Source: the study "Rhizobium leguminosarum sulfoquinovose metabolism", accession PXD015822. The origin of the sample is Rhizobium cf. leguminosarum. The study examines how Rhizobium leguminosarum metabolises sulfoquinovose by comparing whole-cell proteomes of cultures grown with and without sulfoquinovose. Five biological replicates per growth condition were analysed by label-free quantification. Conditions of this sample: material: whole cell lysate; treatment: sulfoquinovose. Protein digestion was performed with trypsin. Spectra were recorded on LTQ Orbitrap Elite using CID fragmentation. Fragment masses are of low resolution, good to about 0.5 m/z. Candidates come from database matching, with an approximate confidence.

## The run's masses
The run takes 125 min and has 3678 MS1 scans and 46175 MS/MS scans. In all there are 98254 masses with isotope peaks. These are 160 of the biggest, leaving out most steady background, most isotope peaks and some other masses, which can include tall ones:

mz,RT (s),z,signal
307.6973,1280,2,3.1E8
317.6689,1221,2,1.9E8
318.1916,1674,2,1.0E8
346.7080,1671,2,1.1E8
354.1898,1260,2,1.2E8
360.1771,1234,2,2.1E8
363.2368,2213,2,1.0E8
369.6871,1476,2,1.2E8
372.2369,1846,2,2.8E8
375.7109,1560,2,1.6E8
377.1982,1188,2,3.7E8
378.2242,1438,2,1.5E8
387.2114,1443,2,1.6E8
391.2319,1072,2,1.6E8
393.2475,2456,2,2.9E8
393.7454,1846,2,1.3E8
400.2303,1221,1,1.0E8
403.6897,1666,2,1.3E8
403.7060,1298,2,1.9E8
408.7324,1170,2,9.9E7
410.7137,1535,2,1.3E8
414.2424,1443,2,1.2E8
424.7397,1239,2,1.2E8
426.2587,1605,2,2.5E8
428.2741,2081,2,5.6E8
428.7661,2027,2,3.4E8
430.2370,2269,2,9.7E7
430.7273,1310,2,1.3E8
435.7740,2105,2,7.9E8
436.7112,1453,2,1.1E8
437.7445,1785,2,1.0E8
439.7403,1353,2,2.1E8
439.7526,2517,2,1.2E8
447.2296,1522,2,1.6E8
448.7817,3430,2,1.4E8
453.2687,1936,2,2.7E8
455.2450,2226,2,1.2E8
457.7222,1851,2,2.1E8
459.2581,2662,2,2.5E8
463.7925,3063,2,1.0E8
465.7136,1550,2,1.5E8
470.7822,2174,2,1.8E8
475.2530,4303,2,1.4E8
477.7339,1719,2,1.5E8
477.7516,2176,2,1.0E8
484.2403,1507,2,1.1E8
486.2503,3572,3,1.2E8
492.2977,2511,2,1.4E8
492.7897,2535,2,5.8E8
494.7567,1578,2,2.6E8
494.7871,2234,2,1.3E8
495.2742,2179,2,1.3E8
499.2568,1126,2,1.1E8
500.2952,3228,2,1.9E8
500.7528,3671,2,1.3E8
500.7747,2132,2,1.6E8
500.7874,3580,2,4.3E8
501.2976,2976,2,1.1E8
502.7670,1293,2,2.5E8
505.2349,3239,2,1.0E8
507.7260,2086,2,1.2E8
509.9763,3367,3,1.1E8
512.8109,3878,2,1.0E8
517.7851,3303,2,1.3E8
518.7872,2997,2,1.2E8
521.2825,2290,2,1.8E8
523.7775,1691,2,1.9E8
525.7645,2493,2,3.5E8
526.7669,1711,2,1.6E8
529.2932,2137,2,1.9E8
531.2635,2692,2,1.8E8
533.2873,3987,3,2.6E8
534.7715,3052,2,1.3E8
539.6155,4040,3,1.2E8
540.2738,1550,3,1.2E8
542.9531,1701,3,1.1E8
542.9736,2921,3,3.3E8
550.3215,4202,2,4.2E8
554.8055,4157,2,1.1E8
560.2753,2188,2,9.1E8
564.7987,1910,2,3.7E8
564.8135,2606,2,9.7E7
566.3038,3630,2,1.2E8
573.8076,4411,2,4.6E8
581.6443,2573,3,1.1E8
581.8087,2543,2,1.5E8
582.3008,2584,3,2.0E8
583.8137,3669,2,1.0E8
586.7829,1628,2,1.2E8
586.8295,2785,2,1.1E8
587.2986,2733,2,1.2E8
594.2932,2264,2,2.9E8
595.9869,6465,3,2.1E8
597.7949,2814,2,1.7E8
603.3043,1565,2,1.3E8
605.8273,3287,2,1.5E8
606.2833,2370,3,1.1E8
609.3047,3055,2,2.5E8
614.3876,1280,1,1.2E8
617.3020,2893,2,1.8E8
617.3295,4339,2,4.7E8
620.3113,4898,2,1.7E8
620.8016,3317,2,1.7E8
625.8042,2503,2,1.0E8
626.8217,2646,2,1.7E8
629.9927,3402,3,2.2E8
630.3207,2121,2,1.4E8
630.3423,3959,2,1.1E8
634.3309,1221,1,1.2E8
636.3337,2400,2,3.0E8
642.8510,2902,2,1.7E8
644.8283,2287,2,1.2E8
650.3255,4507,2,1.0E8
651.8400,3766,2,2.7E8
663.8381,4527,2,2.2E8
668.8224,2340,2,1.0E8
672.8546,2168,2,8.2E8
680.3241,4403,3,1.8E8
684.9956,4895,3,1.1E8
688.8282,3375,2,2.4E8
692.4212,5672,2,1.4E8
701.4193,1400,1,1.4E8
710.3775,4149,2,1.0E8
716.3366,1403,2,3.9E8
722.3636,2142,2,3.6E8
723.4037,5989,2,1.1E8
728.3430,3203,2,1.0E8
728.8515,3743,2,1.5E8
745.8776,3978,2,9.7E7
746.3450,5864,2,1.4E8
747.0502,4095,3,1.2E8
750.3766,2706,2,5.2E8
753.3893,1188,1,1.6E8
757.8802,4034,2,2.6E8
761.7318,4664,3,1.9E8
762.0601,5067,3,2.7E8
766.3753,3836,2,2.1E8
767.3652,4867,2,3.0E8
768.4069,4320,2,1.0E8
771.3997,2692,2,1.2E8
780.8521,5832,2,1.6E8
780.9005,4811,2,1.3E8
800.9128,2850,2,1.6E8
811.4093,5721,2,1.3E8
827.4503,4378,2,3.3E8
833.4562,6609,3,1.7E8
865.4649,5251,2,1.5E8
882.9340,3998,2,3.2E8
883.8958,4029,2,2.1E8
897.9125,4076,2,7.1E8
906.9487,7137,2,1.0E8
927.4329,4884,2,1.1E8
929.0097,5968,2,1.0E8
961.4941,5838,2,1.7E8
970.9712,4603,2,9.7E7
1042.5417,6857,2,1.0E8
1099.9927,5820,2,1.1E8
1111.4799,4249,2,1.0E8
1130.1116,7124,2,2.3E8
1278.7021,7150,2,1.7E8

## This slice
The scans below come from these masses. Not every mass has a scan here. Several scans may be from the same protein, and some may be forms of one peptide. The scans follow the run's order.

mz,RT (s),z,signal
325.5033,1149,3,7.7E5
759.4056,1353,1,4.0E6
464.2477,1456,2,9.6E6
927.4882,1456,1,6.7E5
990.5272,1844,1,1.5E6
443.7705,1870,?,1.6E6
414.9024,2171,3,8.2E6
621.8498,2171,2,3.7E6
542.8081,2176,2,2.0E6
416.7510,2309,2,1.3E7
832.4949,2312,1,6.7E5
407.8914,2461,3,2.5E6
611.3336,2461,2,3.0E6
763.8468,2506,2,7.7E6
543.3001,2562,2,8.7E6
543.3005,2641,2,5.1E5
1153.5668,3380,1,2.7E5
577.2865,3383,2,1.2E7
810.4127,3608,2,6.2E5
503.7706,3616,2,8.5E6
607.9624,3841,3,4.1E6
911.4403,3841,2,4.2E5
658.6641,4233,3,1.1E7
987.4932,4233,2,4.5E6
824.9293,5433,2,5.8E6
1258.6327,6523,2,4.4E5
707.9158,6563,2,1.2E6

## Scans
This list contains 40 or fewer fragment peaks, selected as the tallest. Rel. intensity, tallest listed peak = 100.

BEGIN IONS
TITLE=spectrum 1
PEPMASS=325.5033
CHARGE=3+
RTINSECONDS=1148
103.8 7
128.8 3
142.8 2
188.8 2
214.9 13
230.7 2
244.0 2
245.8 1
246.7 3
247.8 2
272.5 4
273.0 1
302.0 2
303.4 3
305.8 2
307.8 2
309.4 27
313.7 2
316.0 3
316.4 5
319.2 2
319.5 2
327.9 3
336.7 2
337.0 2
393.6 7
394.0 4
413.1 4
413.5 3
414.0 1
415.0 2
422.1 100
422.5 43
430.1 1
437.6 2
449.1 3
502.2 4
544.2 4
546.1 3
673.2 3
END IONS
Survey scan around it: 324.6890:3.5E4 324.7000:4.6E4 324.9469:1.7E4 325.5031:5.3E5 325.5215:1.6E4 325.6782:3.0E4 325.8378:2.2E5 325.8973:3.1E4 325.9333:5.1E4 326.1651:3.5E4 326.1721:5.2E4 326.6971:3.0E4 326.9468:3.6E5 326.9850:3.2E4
Peak assignments:
y4^2+	214.9
y5	544.2
y5^2+	272.5
y6	673.2
y6^2+	337.0
y7^2+	393.6
y8^2+	422.1
b5	546.1
Suggested sequence: MGLEN[Deamidated]GKPK
Confidence: 50%
Could also be: MGIEN[Deamidated]GKPK, 50%
Mass alone cannot separate the I and L versions.

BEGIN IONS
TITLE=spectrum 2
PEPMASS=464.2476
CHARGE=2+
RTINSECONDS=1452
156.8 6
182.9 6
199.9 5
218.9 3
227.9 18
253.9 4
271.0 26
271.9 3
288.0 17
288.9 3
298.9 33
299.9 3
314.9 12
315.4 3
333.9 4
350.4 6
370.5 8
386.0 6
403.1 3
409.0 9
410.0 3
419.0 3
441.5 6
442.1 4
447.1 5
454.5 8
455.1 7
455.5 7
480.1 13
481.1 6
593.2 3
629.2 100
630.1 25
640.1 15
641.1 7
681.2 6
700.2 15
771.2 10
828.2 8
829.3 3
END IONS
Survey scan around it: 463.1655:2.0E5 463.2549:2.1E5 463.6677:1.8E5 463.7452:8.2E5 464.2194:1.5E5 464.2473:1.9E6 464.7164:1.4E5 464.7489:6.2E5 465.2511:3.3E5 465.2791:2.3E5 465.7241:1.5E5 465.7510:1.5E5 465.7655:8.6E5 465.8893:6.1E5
Peak assignments:
y2	288.0
y3	403.1
y5	629.2
y5^2+	314.9
y6	700.2
y7	771.2
y8	828.2
b2	156.8
b3	227.9
b4	298.9
b7	640.1
a3	199.9
y2-NH3 or a4	271.0
parent-H2O^2+	455.1
y5 13C	630.1
b7 13C	641.1
y8 13C	829.3
Suggested sequence: VGAAPEDIR
Confidence: 99%
Could also be: n/a

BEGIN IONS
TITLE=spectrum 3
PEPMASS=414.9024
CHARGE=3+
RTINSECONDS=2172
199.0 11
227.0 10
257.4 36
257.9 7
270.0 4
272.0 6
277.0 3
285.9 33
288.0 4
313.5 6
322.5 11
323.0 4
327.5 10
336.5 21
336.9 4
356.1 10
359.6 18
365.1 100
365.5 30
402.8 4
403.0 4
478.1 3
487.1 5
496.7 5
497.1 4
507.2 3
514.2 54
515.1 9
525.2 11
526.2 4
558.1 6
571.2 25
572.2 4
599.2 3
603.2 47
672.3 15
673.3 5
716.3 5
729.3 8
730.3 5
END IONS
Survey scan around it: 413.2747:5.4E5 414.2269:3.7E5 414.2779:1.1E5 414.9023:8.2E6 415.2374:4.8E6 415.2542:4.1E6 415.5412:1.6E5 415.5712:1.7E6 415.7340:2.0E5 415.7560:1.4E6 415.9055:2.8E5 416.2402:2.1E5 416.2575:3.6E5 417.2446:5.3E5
Peak assignments:
y2	288.0
y4	514.2
y4^2+	257.4
y5	571.2
y5^2+	285.9
y6^2+	359.6
y9^2+	487.1
b5	525.2
b6	672.3
b6^2+	336.5
b7	729.3
b7^2+	365.1
b5-H2O	507.2
b6-H2O^2+	327.5
b7-H2O^2+	356.1
y4 13C	515.1
b5 13C	526.2
y5 13C	572.2
b6 13C	673.3
Suggested sequence: LRPASFGPEIR
Confidence: 99%
Could also be: n/a

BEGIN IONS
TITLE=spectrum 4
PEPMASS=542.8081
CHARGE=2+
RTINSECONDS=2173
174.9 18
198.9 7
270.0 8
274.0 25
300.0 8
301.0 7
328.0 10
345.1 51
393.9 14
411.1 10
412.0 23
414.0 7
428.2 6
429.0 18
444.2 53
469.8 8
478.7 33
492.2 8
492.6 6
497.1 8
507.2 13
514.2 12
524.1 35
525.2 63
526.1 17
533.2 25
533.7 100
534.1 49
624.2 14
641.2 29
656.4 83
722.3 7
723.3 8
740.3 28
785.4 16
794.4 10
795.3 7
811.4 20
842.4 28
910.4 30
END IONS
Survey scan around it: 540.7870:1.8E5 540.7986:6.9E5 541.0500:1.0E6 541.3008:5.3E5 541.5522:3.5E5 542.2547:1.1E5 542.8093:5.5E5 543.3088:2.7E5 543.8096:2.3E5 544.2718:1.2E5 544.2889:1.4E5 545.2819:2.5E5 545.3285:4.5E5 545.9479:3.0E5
Peak assignments:
y1	174.9
y2	274.0
y3	345.1
y4	444.2
y6	656.4
y7	785.4
y8	842.4
y9^2+	478.7
b4	300.0
b5	429.0
b7	641.2
b8	740.3
b9	811.4
b10	910.4
y3-NH3	328.0
y9-H2O^2+	469.8
b5-H2O	411.1
b5-NH3	412.0
b6-H2O	524.1
b6-NH3	525.2
b7-NH3	624.2
b8-H2O	722.3
b8-NH3	723.3
b9-NH3	794.4
y10^2+ or a6	514.2
parent-H2O^2+	533.7
b6-NH3 13C	526.1
Suggested sequence: GANGEIVVAVR
Confidence: 99%
Could also be: n/a

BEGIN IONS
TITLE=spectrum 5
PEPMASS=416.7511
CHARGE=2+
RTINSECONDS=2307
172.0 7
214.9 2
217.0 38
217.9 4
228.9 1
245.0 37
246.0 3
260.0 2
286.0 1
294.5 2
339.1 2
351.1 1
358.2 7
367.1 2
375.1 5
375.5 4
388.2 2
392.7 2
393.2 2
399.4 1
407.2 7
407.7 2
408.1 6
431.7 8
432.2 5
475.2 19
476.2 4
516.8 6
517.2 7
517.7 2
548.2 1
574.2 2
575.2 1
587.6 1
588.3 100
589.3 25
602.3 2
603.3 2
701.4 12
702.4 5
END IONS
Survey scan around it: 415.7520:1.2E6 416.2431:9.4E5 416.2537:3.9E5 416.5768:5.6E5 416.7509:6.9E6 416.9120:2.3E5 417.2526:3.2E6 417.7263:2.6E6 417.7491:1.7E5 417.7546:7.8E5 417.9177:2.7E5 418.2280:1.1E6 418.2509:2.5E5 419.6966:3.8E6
Peak assignments:
y4	475.2
y5	588.3
y6	701.4
b2	245.0
b3	358.2
a2	217.0
y4 13C	476.2
y5 13C	589.3
y6 13C	702.4
Suggested sequence: MLISQIK
Confidence: 99%
Could also be: n/a

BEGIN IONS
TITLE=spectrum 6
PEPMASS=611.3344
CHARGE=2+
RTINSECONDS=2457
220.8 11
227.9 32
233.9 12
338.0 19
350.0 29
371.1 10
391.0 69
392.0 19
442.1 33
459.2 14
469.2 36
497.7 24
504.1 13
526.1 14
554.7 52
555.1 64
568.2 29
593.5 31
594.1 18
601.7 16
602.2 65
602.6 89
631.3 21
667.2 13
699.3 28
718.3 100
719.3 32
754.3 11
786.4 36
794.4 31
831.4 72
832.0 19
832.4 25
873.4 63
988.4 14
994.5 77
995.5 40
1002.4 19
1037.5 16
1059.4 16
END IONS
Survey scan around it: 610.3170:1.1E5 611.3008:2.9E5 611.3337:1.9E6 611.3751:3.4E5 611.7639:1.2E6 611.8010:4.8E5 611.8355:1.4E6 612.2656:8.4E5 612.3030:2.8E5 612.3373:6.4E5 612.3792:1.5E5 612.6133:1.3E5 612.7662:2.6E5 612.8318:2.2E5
Peak assignments:
y2	233.9
y3	371.1
y4	442.1
y5	555.1
y6	718.3
y7	831.4
y8	994.5
y8^2+	497.7
y9^2+	554.7
b2	227.9
b3	391.0
b4	504.1
b5	667.2
b8	988.4
parent-H2O^2+	602.6
b3 13C	392.0
y6 13C	719.3
y8 13C	995.5
Suggested sequence: INYLYLAHSK
Confidence: 99%
Could also be: n/a

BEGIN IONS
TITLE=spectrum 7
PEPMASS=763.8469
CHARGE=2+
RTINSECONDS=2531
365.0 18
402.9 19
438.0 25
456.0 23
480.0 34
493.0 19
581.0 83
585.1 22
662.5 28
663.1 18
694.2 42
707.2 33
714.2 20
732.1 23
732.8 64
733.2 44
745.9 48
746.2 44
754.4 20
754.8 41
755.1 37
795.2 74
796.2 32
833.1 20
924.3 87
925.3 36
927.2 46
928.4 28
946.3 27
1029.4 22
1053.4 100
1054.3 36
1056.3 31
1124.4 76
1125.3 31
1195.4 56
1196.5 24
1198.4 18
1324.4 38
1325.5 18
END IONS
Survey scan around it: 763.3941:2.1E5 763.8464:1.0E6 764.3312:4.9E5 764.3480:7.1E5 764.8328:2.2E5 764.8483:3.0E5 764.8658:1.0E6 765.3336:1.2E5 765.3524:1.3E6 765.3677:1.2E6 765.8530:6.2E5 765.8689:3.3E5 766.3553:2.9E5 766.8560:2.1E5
Peak assignments:
y3	365.0
y4	480.0
y5	581.0
y6	694.2
y7	795.2
y8	924.3
y9	1053.4
y10	1124.4
y11	1195.4
y12	1324.4
y12^2+	662.5
b4	402.9
b7	732.1
b8	833.1
b9	946.3
b5-H2O	456.0
b6-H2O	585.1
b7-H2O	714.2
b10-H2O	1029.4
parent-H2O^2+	754.8
y7 13C	796.2
y8 13C	925.3
y9 13C	1054.3
y10 13C	1125.3
y11 13C	1196.5
y12 13C	1325.5
Suggested sequence: TTEAAEETLTDSMK
Confidence: 99%
Could also be: n/a

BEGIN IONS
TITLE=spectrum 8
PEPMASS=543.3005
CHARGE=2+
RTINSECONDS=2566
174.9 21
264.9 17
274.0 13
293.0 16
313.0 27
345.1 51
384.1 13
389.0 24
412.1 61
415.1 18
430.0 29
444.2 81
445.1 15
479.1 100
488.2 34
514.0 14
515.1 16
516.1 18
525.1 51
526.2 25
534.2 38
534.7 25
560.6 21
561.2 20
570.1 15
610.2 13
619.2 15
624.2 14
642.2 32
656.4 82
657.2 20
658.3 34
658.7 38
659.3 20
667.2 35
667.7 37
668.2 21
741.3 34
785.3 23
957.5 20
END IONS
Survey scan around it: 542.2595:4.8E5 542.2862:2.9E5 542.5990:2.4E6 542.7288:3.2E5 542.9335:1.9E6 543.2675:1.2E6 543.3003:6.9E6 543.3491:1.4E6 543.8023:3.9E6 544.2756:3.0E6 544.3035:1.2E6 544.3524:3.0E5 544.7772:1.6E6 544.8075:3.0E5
Relative to scan 4, the neutral mass is about 0.98 Da heavier. Shared peaks include scan 4's y1, y2, y3, y4, y6, y7 and y9^2+.
Peak assignments:
y1	174.9
y2	274.0
y3	345.1
y4	444.2
y6	656.4
y7	785.3
y9	957.5
y9^2+	479.1
b5	430.0
b7	642.2
b8	741.3
b6-H2O	525.1
b7-H2O	624.2
parent-H2O^2+	534.2
y4 13C	445.1
y6 13C	657.2
Suggested sequence: GAN[Deamidated]GEIVVAVR
Confidence: 95%
Could also be: n/a

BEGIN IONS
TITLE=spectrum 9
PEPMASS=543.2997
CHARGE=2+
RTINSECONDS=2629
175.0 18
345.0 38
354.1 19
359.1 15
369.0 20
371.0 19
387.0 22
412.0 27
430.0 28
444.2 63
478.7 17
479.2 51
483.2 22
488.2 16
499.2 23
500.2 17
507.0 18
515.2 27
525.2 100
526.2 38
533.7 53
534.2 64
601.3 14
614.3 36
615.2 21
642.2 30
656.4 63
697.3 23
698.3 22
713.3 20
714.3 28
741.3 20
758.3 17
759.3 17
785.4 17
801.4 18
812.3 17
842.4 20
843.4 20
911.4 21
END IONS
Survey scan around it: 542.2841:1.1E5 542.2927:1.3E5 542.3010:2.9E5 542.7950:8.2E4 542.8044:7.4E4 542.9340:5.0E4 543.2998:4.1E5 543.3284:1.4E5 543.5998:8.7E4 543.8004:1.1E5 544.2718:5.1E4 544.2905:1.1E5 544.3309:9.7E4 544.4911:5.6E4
The same precursor as scan 8. Recurring here: that scan's b7, b8, y1, y3, y4, y6, y7 and y9^2+.
Peak assignments:
y1	175.0
y3	345.0
y4	444.2
y6	656.4
y7	785.4
y8	842.4
y9^2+	479.2
b5	430.0
b7	642.2
b8	741.3
b9	812.3
b10	911.4
b5-H2O	412.0
a8	713.3
a6 or y10^2+	515.2
parent-H2O^2+	534.2
Suggested sequence: GAN[Deamidated]GEIVVAVR
Confidence: 95%
Could also be: n/a

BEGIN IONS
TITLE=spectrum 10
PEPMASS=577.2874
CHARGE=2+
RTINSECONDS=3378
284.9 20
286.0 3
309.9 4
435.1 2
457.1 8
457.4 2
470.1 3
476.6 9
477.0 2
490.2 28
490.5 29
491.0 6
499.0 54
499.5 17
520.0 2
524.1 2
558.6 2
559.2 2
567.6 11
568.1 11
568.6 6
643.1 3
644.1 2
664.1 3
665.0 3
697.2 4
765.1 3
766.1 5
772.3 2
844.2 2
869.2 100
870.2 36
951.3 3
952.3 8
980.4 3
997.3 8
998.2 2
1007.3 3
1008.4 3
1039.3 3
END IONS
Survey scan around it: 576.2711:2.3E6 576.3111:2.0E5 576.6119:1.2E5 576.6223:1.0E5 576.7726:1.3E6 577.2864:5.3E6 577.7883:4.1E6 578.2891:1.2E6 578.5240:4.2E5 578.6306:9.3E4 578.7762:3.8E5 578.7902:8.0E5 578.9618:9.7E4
Peak assignments:
y2	309.9
y3	457.1
y4	643.1
y5	772.3
y6	869.2
y6^2+	435.1
y7	997.3
y7^2+	499.0
b3	284.9
b6	697.2
b7	844.2
b8	1007.3
y7-NH3	980.4
y7-H2O^2+	490.2
parent-H2O^2+	568.1
y6 13C	870.2
y7 13C	998.2
Suggested sequence: GVQPEWFYK
Confidence: 99%
Could also be: n/a

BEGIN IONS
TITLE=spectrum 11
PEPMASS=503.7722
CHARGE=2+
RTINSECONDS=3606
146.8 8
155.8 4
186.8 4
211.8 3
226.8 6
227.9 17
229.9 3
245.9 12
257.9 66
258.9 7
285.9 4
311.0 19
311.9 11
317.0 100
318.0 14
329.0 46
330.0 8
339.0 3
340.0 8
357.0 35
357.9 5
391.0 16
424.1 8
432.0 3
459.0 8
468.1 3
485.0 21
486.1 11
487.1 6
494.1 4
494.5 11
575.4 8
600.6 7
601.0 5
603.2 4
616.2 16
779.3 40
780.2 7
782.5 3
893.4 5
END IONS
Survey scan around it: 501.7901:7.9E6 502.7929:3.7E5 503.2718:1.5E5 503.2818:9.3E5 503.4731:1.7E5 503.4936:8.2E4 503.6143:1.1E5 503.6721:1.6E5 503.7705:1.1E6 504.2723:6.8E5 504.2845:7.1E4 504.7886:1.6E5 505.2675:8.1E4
Relative to scan 6, the neutral mass is about 215.12 Da lighter. Recurring here: that scan's b2 and b3. Shifted by that mass: scan 6's y3 to 155.8 (y1 here), y4 to 226.8 (y2 here), y5 to 340.0 (y3 here), y7 to 616.2 (y5 here), y8 to 779.3 (y6 here).
Peak assignments:
y1	155.8
y2	226.8
y3	340.0
y5	616.2
y6	779.3
y7	893.4
b2	227.9
b3	391.0
y4-H2O	485.0
parent-H2O^2+	494.5
Suggested sequence: INYLYLAH
Confidence: 99%
Could also be: n/a

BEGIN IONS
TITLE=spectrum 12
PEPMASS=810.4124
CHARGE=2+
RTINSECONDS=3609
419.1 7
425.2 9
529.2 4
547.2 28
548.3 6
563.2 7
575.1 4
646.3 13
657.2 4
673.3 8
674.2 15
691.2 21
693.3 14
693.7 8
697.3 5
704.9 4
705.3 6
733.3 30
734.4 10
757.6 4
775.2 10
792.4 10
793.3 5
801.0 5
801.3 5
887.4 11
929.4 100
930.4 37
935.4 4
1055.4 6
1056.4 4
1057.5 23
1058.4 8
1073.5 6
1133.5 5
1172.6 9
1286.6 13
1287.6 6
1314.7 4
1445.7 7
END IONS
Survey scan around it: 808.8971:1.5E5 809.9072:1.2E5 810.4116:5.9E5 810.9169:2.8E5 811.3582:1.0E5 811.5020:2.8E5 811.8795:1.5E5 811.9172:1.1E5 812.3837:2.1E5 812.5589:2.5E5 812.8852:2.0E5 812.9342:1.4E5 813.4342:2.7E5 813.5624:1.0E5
Peak assignments:
y3	419.1
y4	547.2
y5	646.3
y6	733.3
y8	929.4
y9	1057.5
y10	1172.6
y11	1286.6
y12^2+	693.3
y13^2+	775.2
b5	563.2
b6	691.2
b8	887.4
b10	1073.5
b12	1314.7
b13	1445.7
b6-H2O	673.3
b6-NH3	674.2
b10-H2O	1055.4
parent-H2O^2+	801.3
y4 13C	548.3
y6 13C	734.4
y8 13C	930.4
y9 13C	1058.4
y11 13C	1287.6
Suggested sequence: AYVNDQPVSVQLMR
Confidence: 99%
Could also be: n/a

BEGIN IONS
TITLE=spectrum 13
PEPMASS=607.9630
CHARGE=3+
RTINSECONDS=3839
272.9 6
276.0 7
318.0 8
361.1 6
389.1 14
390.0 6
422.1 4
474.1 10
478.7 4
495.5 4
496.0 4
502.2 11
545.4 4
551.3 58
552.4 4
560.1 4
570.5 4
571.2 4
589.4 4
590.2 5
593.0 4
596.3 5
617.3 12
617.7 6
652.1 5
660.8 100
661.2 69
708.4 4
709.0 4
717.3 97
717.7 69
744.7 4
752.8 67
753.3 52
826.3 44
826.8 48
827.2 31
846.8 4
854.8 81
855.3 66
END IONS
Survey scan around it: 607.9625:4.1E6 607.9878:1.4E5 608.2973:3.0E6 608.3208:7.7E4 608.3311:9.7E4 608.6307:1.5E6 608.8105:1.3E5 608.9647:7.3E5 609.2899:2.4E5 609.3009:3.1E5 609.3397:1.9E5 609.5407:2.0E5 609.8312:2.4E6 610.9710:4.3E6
Peak assignments:
y7^2+	422.1
y8^2+	495.5
y9^2+	560.1
y10^2+	617.3
y11^2+	660.8
y12^2+	717.3
y13^2+	752.8
y14^2+	826.8
y15^2+	854.8
b3	318.0
b4	389.1
b5	502.2
b6	589.4
b6-H2O	571.2
a5	474.1
y14^3+ or y9-H2O^2+	551.3
Suggested sequence: IGFALSNEFSDHVTER
Confidence: 99%
Could also be: n/a

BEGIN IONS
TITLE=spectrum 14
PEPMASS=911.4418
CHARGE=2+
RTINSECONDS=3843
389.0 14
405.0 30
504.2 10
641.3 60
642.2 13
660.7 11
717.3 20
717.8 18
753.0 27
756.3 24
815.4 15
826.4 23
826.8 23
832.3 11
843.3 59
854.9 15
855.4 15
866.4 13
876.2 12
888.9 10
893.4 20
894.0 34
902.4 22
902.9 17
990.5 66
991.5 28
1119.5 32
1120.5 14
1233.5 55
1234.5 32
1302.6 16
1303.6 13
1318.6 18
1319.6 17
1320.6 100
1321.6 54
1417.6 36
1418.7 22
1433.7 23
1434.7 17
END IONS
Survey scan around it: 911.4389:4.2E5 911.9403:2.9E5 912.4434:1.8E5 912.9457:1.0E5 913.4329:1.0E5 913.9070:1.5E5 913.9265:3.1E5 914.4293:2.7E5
The same neutral mass as scan 13, at another charge and at about the same time. The peaks in common include scan 13's y11^2+, y12^2+, y13^2+ and y15^2+.
Peak assignments:
y3	405.0
y4	504.2
y5	641.3
y6	756.3
y7	843.3
y8	990.5
y9	1119.5
y10	1233.5
y11	1320.6
y11^2+	660.7
y12	1433.7
y12^2+	717.3
y13^2+	753.0
y15^2+	854.9
b8	832.3
b12	1318.6
b13	1417.6
y11-H2O	1302.6
b8-NH3	815.4
y7-NH3 or y14^2+	826.4
parent-H2O^2+	902.4
y5 13C	642.2
y8 13C	991.5
y9 13C	1120.5
y10 13C	1234.5
y11-H2O 13C	1303.6
b12 13C	1319.6
y11 13C	1321.6
b13 13C	1418.7
y12 13C	1434.7
Suggested sequence: IGFALSNEFSDHVTER
Confidence: 99%
Could also be: n/a

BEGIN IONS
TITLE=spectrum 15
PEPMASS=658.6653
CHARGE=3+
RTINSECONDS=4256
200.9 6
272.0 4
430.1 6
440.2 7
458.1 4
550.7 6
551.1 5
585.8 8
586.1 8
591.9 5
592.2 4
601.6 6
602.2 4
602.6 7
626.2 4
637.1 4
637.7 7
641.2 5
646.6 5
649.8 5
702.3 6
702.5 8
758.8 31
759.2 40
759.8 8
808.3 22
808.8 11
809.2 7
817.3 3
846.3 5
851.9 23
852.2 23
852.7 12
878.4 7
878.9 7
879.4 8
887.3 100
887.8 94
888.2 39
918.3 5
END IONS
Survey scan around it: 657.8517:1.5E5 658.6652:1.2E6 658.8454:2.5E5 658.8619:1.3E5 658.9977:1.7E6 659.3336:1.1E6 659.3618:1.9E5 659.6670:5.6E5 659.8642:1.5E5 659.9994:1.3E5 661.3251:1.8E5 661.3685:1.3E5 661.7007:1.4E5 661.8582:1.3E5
Peak assignments:
y8	846.3
y11^2+	602.6
y12^2+	637.7
y13^2+	702.5
y14^2+	759.2
y15^2+	808.3
y16^2+	851.9
y17^2+	887.3
b5-H2O	440.2
Suggested sequence: SLASVIEAHGYGDAVDLEK
Confidence: 90%
Could also be: n/a

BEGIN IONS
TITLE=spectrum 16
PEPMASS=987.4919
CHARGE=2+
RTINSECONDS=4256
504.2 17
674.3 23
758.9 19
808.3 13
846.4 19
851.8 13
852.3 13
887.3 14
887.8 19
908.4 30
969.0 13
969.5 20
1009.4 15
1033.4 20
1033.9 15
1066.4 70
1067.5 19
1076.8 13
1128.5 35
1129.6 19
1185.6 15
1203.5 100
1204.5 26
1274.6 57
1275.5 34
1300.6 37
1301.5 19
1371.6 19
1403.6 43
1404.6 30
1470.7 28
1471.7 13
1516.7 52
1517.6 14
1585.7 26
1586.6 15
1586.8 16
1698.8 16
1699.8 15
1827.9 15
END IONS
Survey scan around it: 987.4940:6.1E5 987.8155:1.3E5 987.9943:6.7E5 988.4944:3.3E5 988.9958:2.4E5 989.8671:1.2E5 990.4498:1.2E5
The same neutral mass as scan 15, at another charge and at about the same time. The peaks in common include that scan's y8, y14^2+, y15^2+ and y16^2+.
Peak assignments:
y4	504.2
y6	674.3
y8	846.4
y9	1009.4
y10	1066.4
y11	1203.5
y12	1274.6
y13	1403.6
y14	1516.7
y14^2+	758.9
y15^2+	808.3
y16^2+	851.8
y17^2+	887.8
b9	908.4
b11	1128.5
b12	1185.6
b13	1300.6
b14	1371.6
b15	1470.7
b16	1585.7
b17	1698.8
b18	1827.9
y10 13C	1067.5
b11 13C	1129.6
y11 13C	1204.5
y12 13C	1275.5
b13 13C	1301.5
y13 13C	1404.6
b15 13C	1471.7
y14 13C	1517.6
b16 13C	1586.6
b17 13C	1699.8
Suggested sequence: SLASVIEAHGYGDAVDLEK
Confidence: 99%
Could also be: n/a

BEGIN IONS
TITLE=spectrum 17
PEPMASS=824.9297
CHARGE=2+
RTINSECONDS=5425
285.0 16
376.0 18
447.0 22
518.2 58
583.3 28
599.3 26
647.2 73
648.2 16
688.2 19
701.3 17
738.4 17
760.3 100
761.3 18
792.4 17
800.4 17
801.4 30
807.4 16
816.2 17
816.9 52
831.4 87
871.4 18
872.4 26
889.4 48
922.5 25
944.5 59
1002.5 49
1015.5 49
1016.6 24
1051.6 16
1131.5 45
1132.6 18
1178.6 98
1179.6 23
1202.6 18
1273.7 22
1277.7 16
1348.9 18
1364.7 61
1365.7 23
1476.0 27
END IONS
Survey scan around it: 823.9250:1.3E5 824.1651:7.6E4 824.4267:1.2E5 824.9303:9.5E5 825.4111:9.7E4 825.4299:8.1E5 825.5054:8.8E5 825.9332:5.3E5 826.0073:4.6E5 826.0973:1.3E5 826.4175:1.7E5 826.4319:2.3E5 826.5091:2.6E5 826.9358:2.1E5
Peak assignments:
y4	376.0
y6	518.2
y7	647.2
y8	760.3
y9	831.4
y10	944.5
y11	1015.5
y12	1178.6
y13	1277.7
y14	1364.7
b3	285.0
b9	889.4
b10	1002.5
b11	1131.5
b12	1202.6
b13	1273.7
b7-NH3	688.2
b8-H2O	800.4
b8-NH3	801.4
b9-H2O	871.4
b9-NH3	872.4
y7 13C	648.2
y8 13C	761.3
y11 13C	1016.6
b11 13C	1132.6
y12 13C	1179.6
y14 13C	1365.7
Suggested sequence: NAVSVYALAIEAADGGK
Confidence: 99%
Could also be: n/a

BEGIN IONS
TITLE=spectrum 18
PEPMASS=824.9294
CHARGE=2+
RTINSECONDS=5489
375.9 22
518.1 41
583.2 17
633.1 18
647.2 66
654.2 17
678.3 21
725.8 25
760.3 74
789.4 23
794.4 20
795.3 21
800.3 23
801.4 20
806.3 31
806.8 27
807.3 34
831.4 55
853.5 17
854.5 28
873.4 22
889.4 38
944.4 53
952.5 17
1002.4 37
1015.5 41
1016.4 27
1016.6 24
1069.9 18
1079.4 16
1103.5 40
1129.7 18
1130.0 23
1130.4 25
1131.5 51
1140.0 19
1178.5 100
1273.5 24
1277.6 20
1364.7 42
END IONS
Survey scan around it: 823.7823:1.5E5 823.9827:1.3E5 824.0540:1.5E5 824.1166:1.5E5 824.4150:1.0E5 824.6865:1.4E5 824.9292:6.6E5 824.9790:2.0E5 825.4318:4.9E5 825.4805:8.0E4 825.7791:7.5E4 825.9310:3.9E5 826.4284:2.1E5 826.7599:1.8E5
Same precursor as scan 17. Shared peaks include that scan's y7, y8, y9, y10, y11, y12, y13 and y14.
Peak assignments:
y6	518.1
y7	647.2
y8	760.3
y9	831.4
y10	944.4
y11	1015.5
y12	1178.5
y13	1277.6
y14	1364.7
b9	889.4
b10	1002.4
b11	1131.5
b13	1273.5
b8-H2O	800.3
y11 13C	1016.4
Suggested sequence: NAVSVYALAIEAADGGK
Confidence: 99%
Could also be: n/a

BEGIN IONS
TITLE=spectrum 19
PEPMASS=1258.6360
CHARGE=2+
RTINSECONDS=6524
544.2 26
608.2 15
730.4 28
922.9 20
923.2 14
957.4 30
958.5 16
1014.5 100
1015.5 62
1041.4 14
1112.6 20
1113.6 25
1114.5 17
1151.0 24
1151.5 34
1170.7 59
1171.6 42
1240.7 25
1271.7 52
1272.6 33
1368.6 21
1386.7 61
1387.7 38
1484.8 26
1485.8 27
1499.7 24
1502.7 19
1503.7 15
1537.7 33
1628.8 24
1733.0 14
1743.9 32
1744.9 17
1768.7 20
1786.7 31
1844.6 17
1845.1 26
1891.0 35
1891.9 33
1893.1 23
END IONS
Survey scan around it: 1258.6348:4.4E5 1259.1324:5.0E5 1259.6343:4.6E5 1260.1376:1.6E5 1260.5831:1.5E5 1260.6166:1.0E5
Peak assignments:
y5	544.2
y7	730.4
y10	957.4
y11	1014.5
y12	1113.6
y13	1170.7
y14	1271.7
y15	1386.7
y16	1499.7
y17	1628.8
y18	1743.9
y19	1891.0
y23^2+	1151.5
b15	1502.7
b19	1786.7
y15-H2O	1368.6
b7-H2O	608.2
b11-H2O	1112.6
b15-H2O	1484.8
y10 13C	958.5
y11 13C	1015.5
y12 13C	1114.5
y13 13C	1171.6
y14 13C	1272.6
y15 13C	1387.7
b15 13C	1503.7
y18 13C	1744.9
y19 13C	1891.9
Suggested sequence: GSAPTLVFDEIDTGVGGAVADAIGQR
Confidence: 99%
Could also be: n/a

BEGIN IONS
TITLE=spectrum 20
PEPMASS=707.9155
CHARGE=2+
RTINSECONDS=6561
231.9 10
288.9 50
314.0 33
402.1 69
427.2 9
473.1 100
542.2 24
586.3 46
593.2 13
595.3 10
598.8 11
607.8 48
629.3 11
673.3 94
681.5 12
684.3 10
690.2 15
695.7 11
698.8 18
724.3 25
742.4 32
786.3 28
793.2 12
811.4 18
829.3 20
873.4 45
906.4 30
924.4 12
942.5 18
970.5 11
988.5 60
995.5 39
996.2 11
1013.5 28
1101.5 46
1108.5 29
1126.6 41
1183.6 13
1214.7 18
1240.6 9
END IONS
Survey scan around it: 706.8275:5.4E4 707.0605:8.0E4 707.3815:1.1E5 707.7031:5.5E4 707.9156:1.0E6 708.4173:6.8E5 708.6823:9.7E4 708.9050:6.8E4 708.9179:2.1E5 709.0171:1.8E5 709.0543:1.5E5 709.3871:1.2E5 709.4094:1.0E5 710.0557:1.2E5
Peak assignments:
y2	231.9
y3	288.9
y4	402.1
y5	473.1
y6	586.3
y7	673.3
y8	786.3
y9	873.4
y10	988.5
y11	1101.5
y12	1214.7
y12^2+	607.8
b3	314.0
b4	427.2
b5	542.2
b6	629.3
b7	742.4
b8	829.3
b9	942.5
b10	1013.5
b11	1126.6
b12	1183.6
b13	1240.6
y10-H2O	970.5
y12-H2O^2+	598.8
b7-H2O	724.3
b8-H2O	811.4
b9-H2O	924.4
b10-H2O	995.5
b11-H2O	1108.5
parent-H2O^2+	698.8
Suggested sequence: SILLDSLSLALGGR
Confidence: 99%
Could also be: n/a

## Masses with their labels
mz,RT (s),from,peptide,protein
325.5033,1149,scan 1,MGLEN[Deamidated]GKPK (I or L uncertain),GguC protein (A0A7Y2RAW8)
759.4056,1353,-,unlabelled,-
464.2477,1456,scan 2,VGAAPEDIR,GguC protein (A0A7Y2RAW8)
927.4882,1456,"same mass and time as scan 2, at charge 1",VGAAPEDIR,GguC protein (A0A7Y2RAW8)
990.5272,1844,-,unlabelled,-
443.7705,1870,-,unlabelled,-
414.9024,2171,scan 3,LRPASFGPEIR,GguC protein (A0A7Y2RAW8)
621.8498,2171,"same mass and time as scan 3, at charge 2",LRPASFGPEIR,GguC protein (A0A7Y2RAW8)
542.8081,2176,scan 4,GANGEIVVAVR,GguC protein (A0A7Y2RAW8)
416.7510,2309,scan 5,MLISQIK,GguC protein (A0A7Y2RAW8)
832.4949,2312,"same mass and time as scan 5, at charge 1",MLISQIK,GguC protein (A0A7Y2RAW8)
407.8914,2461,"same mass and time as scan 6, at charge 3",INYLYLAHSK,GguC protein (A0A7Y2RAW8)
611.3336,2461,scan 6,INYLYLAHSK,GguC protein (A0A7Y2RAW8)
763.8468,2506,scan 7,TTEAAEETLTDSMK,GguC protein (A0A7Y2RAW8)
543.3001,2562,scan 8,GAN[Deamidated]GEIVVAVR,GguC protein (A0A7Y2RAW8)
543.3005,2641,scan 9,GAN[Deamidated]GEIVVAVR,GguC protein (A0A7Y2RAW8)
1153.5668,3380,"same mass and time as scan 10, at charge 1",GVQPEWFYK,GguC protein (A0A7Y2RAW8)
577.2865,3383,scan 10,GVQPEWFYK,GguC protein (A0A7Y2RAW8)
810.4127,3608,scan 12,AYVNDQPVSVQLMR,DNA repair protein RecN (A0A179BWV8)
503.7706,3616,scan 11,INYLYLAH,GguC protein (A0A7Y2RAW8)
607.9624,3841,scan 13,IGFALSNEFSDHVTER,GguC protein (A0A7Y2RAW8)
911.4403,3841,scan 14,IGFALSNEFSDHVTER,GguC protein (A0A7Y2RAW8)
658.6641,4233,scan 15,SLASVIEAHGYGDAVDLEK,GguC protein (A0A7Y2RAW8)
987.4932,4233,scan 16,SLASVIEAHGYGDAVDLEK,GguC protein (A0A7Y2RAW8)
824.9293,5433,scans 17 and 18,NAVSVYALAIEAADGGK,GguC protein (A0A7Y2RAW8)
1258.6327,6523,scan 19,GSAPTLVFDEIDTGVGGAVADAIGQR,DNA repair protein RecN (A0A179BWV8)
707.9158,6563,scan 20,SILLDSLSLALGGR,DNA repair protein RecN (A0A179BWV8)

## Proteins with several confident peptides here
- Scans 1, 2, 3, 4, 5, 6, 7, 8, 9, 10, 11, 13, 14, 15, 16, 17 and 18: 12 peptides of GguC protein (HLI17_29245, A0A7Y2RAW8, Rhizobium laguerreae). These scans cover residues 1-18, 29-64, 106-119, 123-131, 136-144 and 187-232 of its 331 residues.
- Scans 12, 19 and 20: 3 peptides of DNA repair protein RecN (A4U53_15170, A0A179BWV8, Rhizobium leguminosarum). These scans cover residues 36-49, 105-118 and 450-475 of its 557 residues.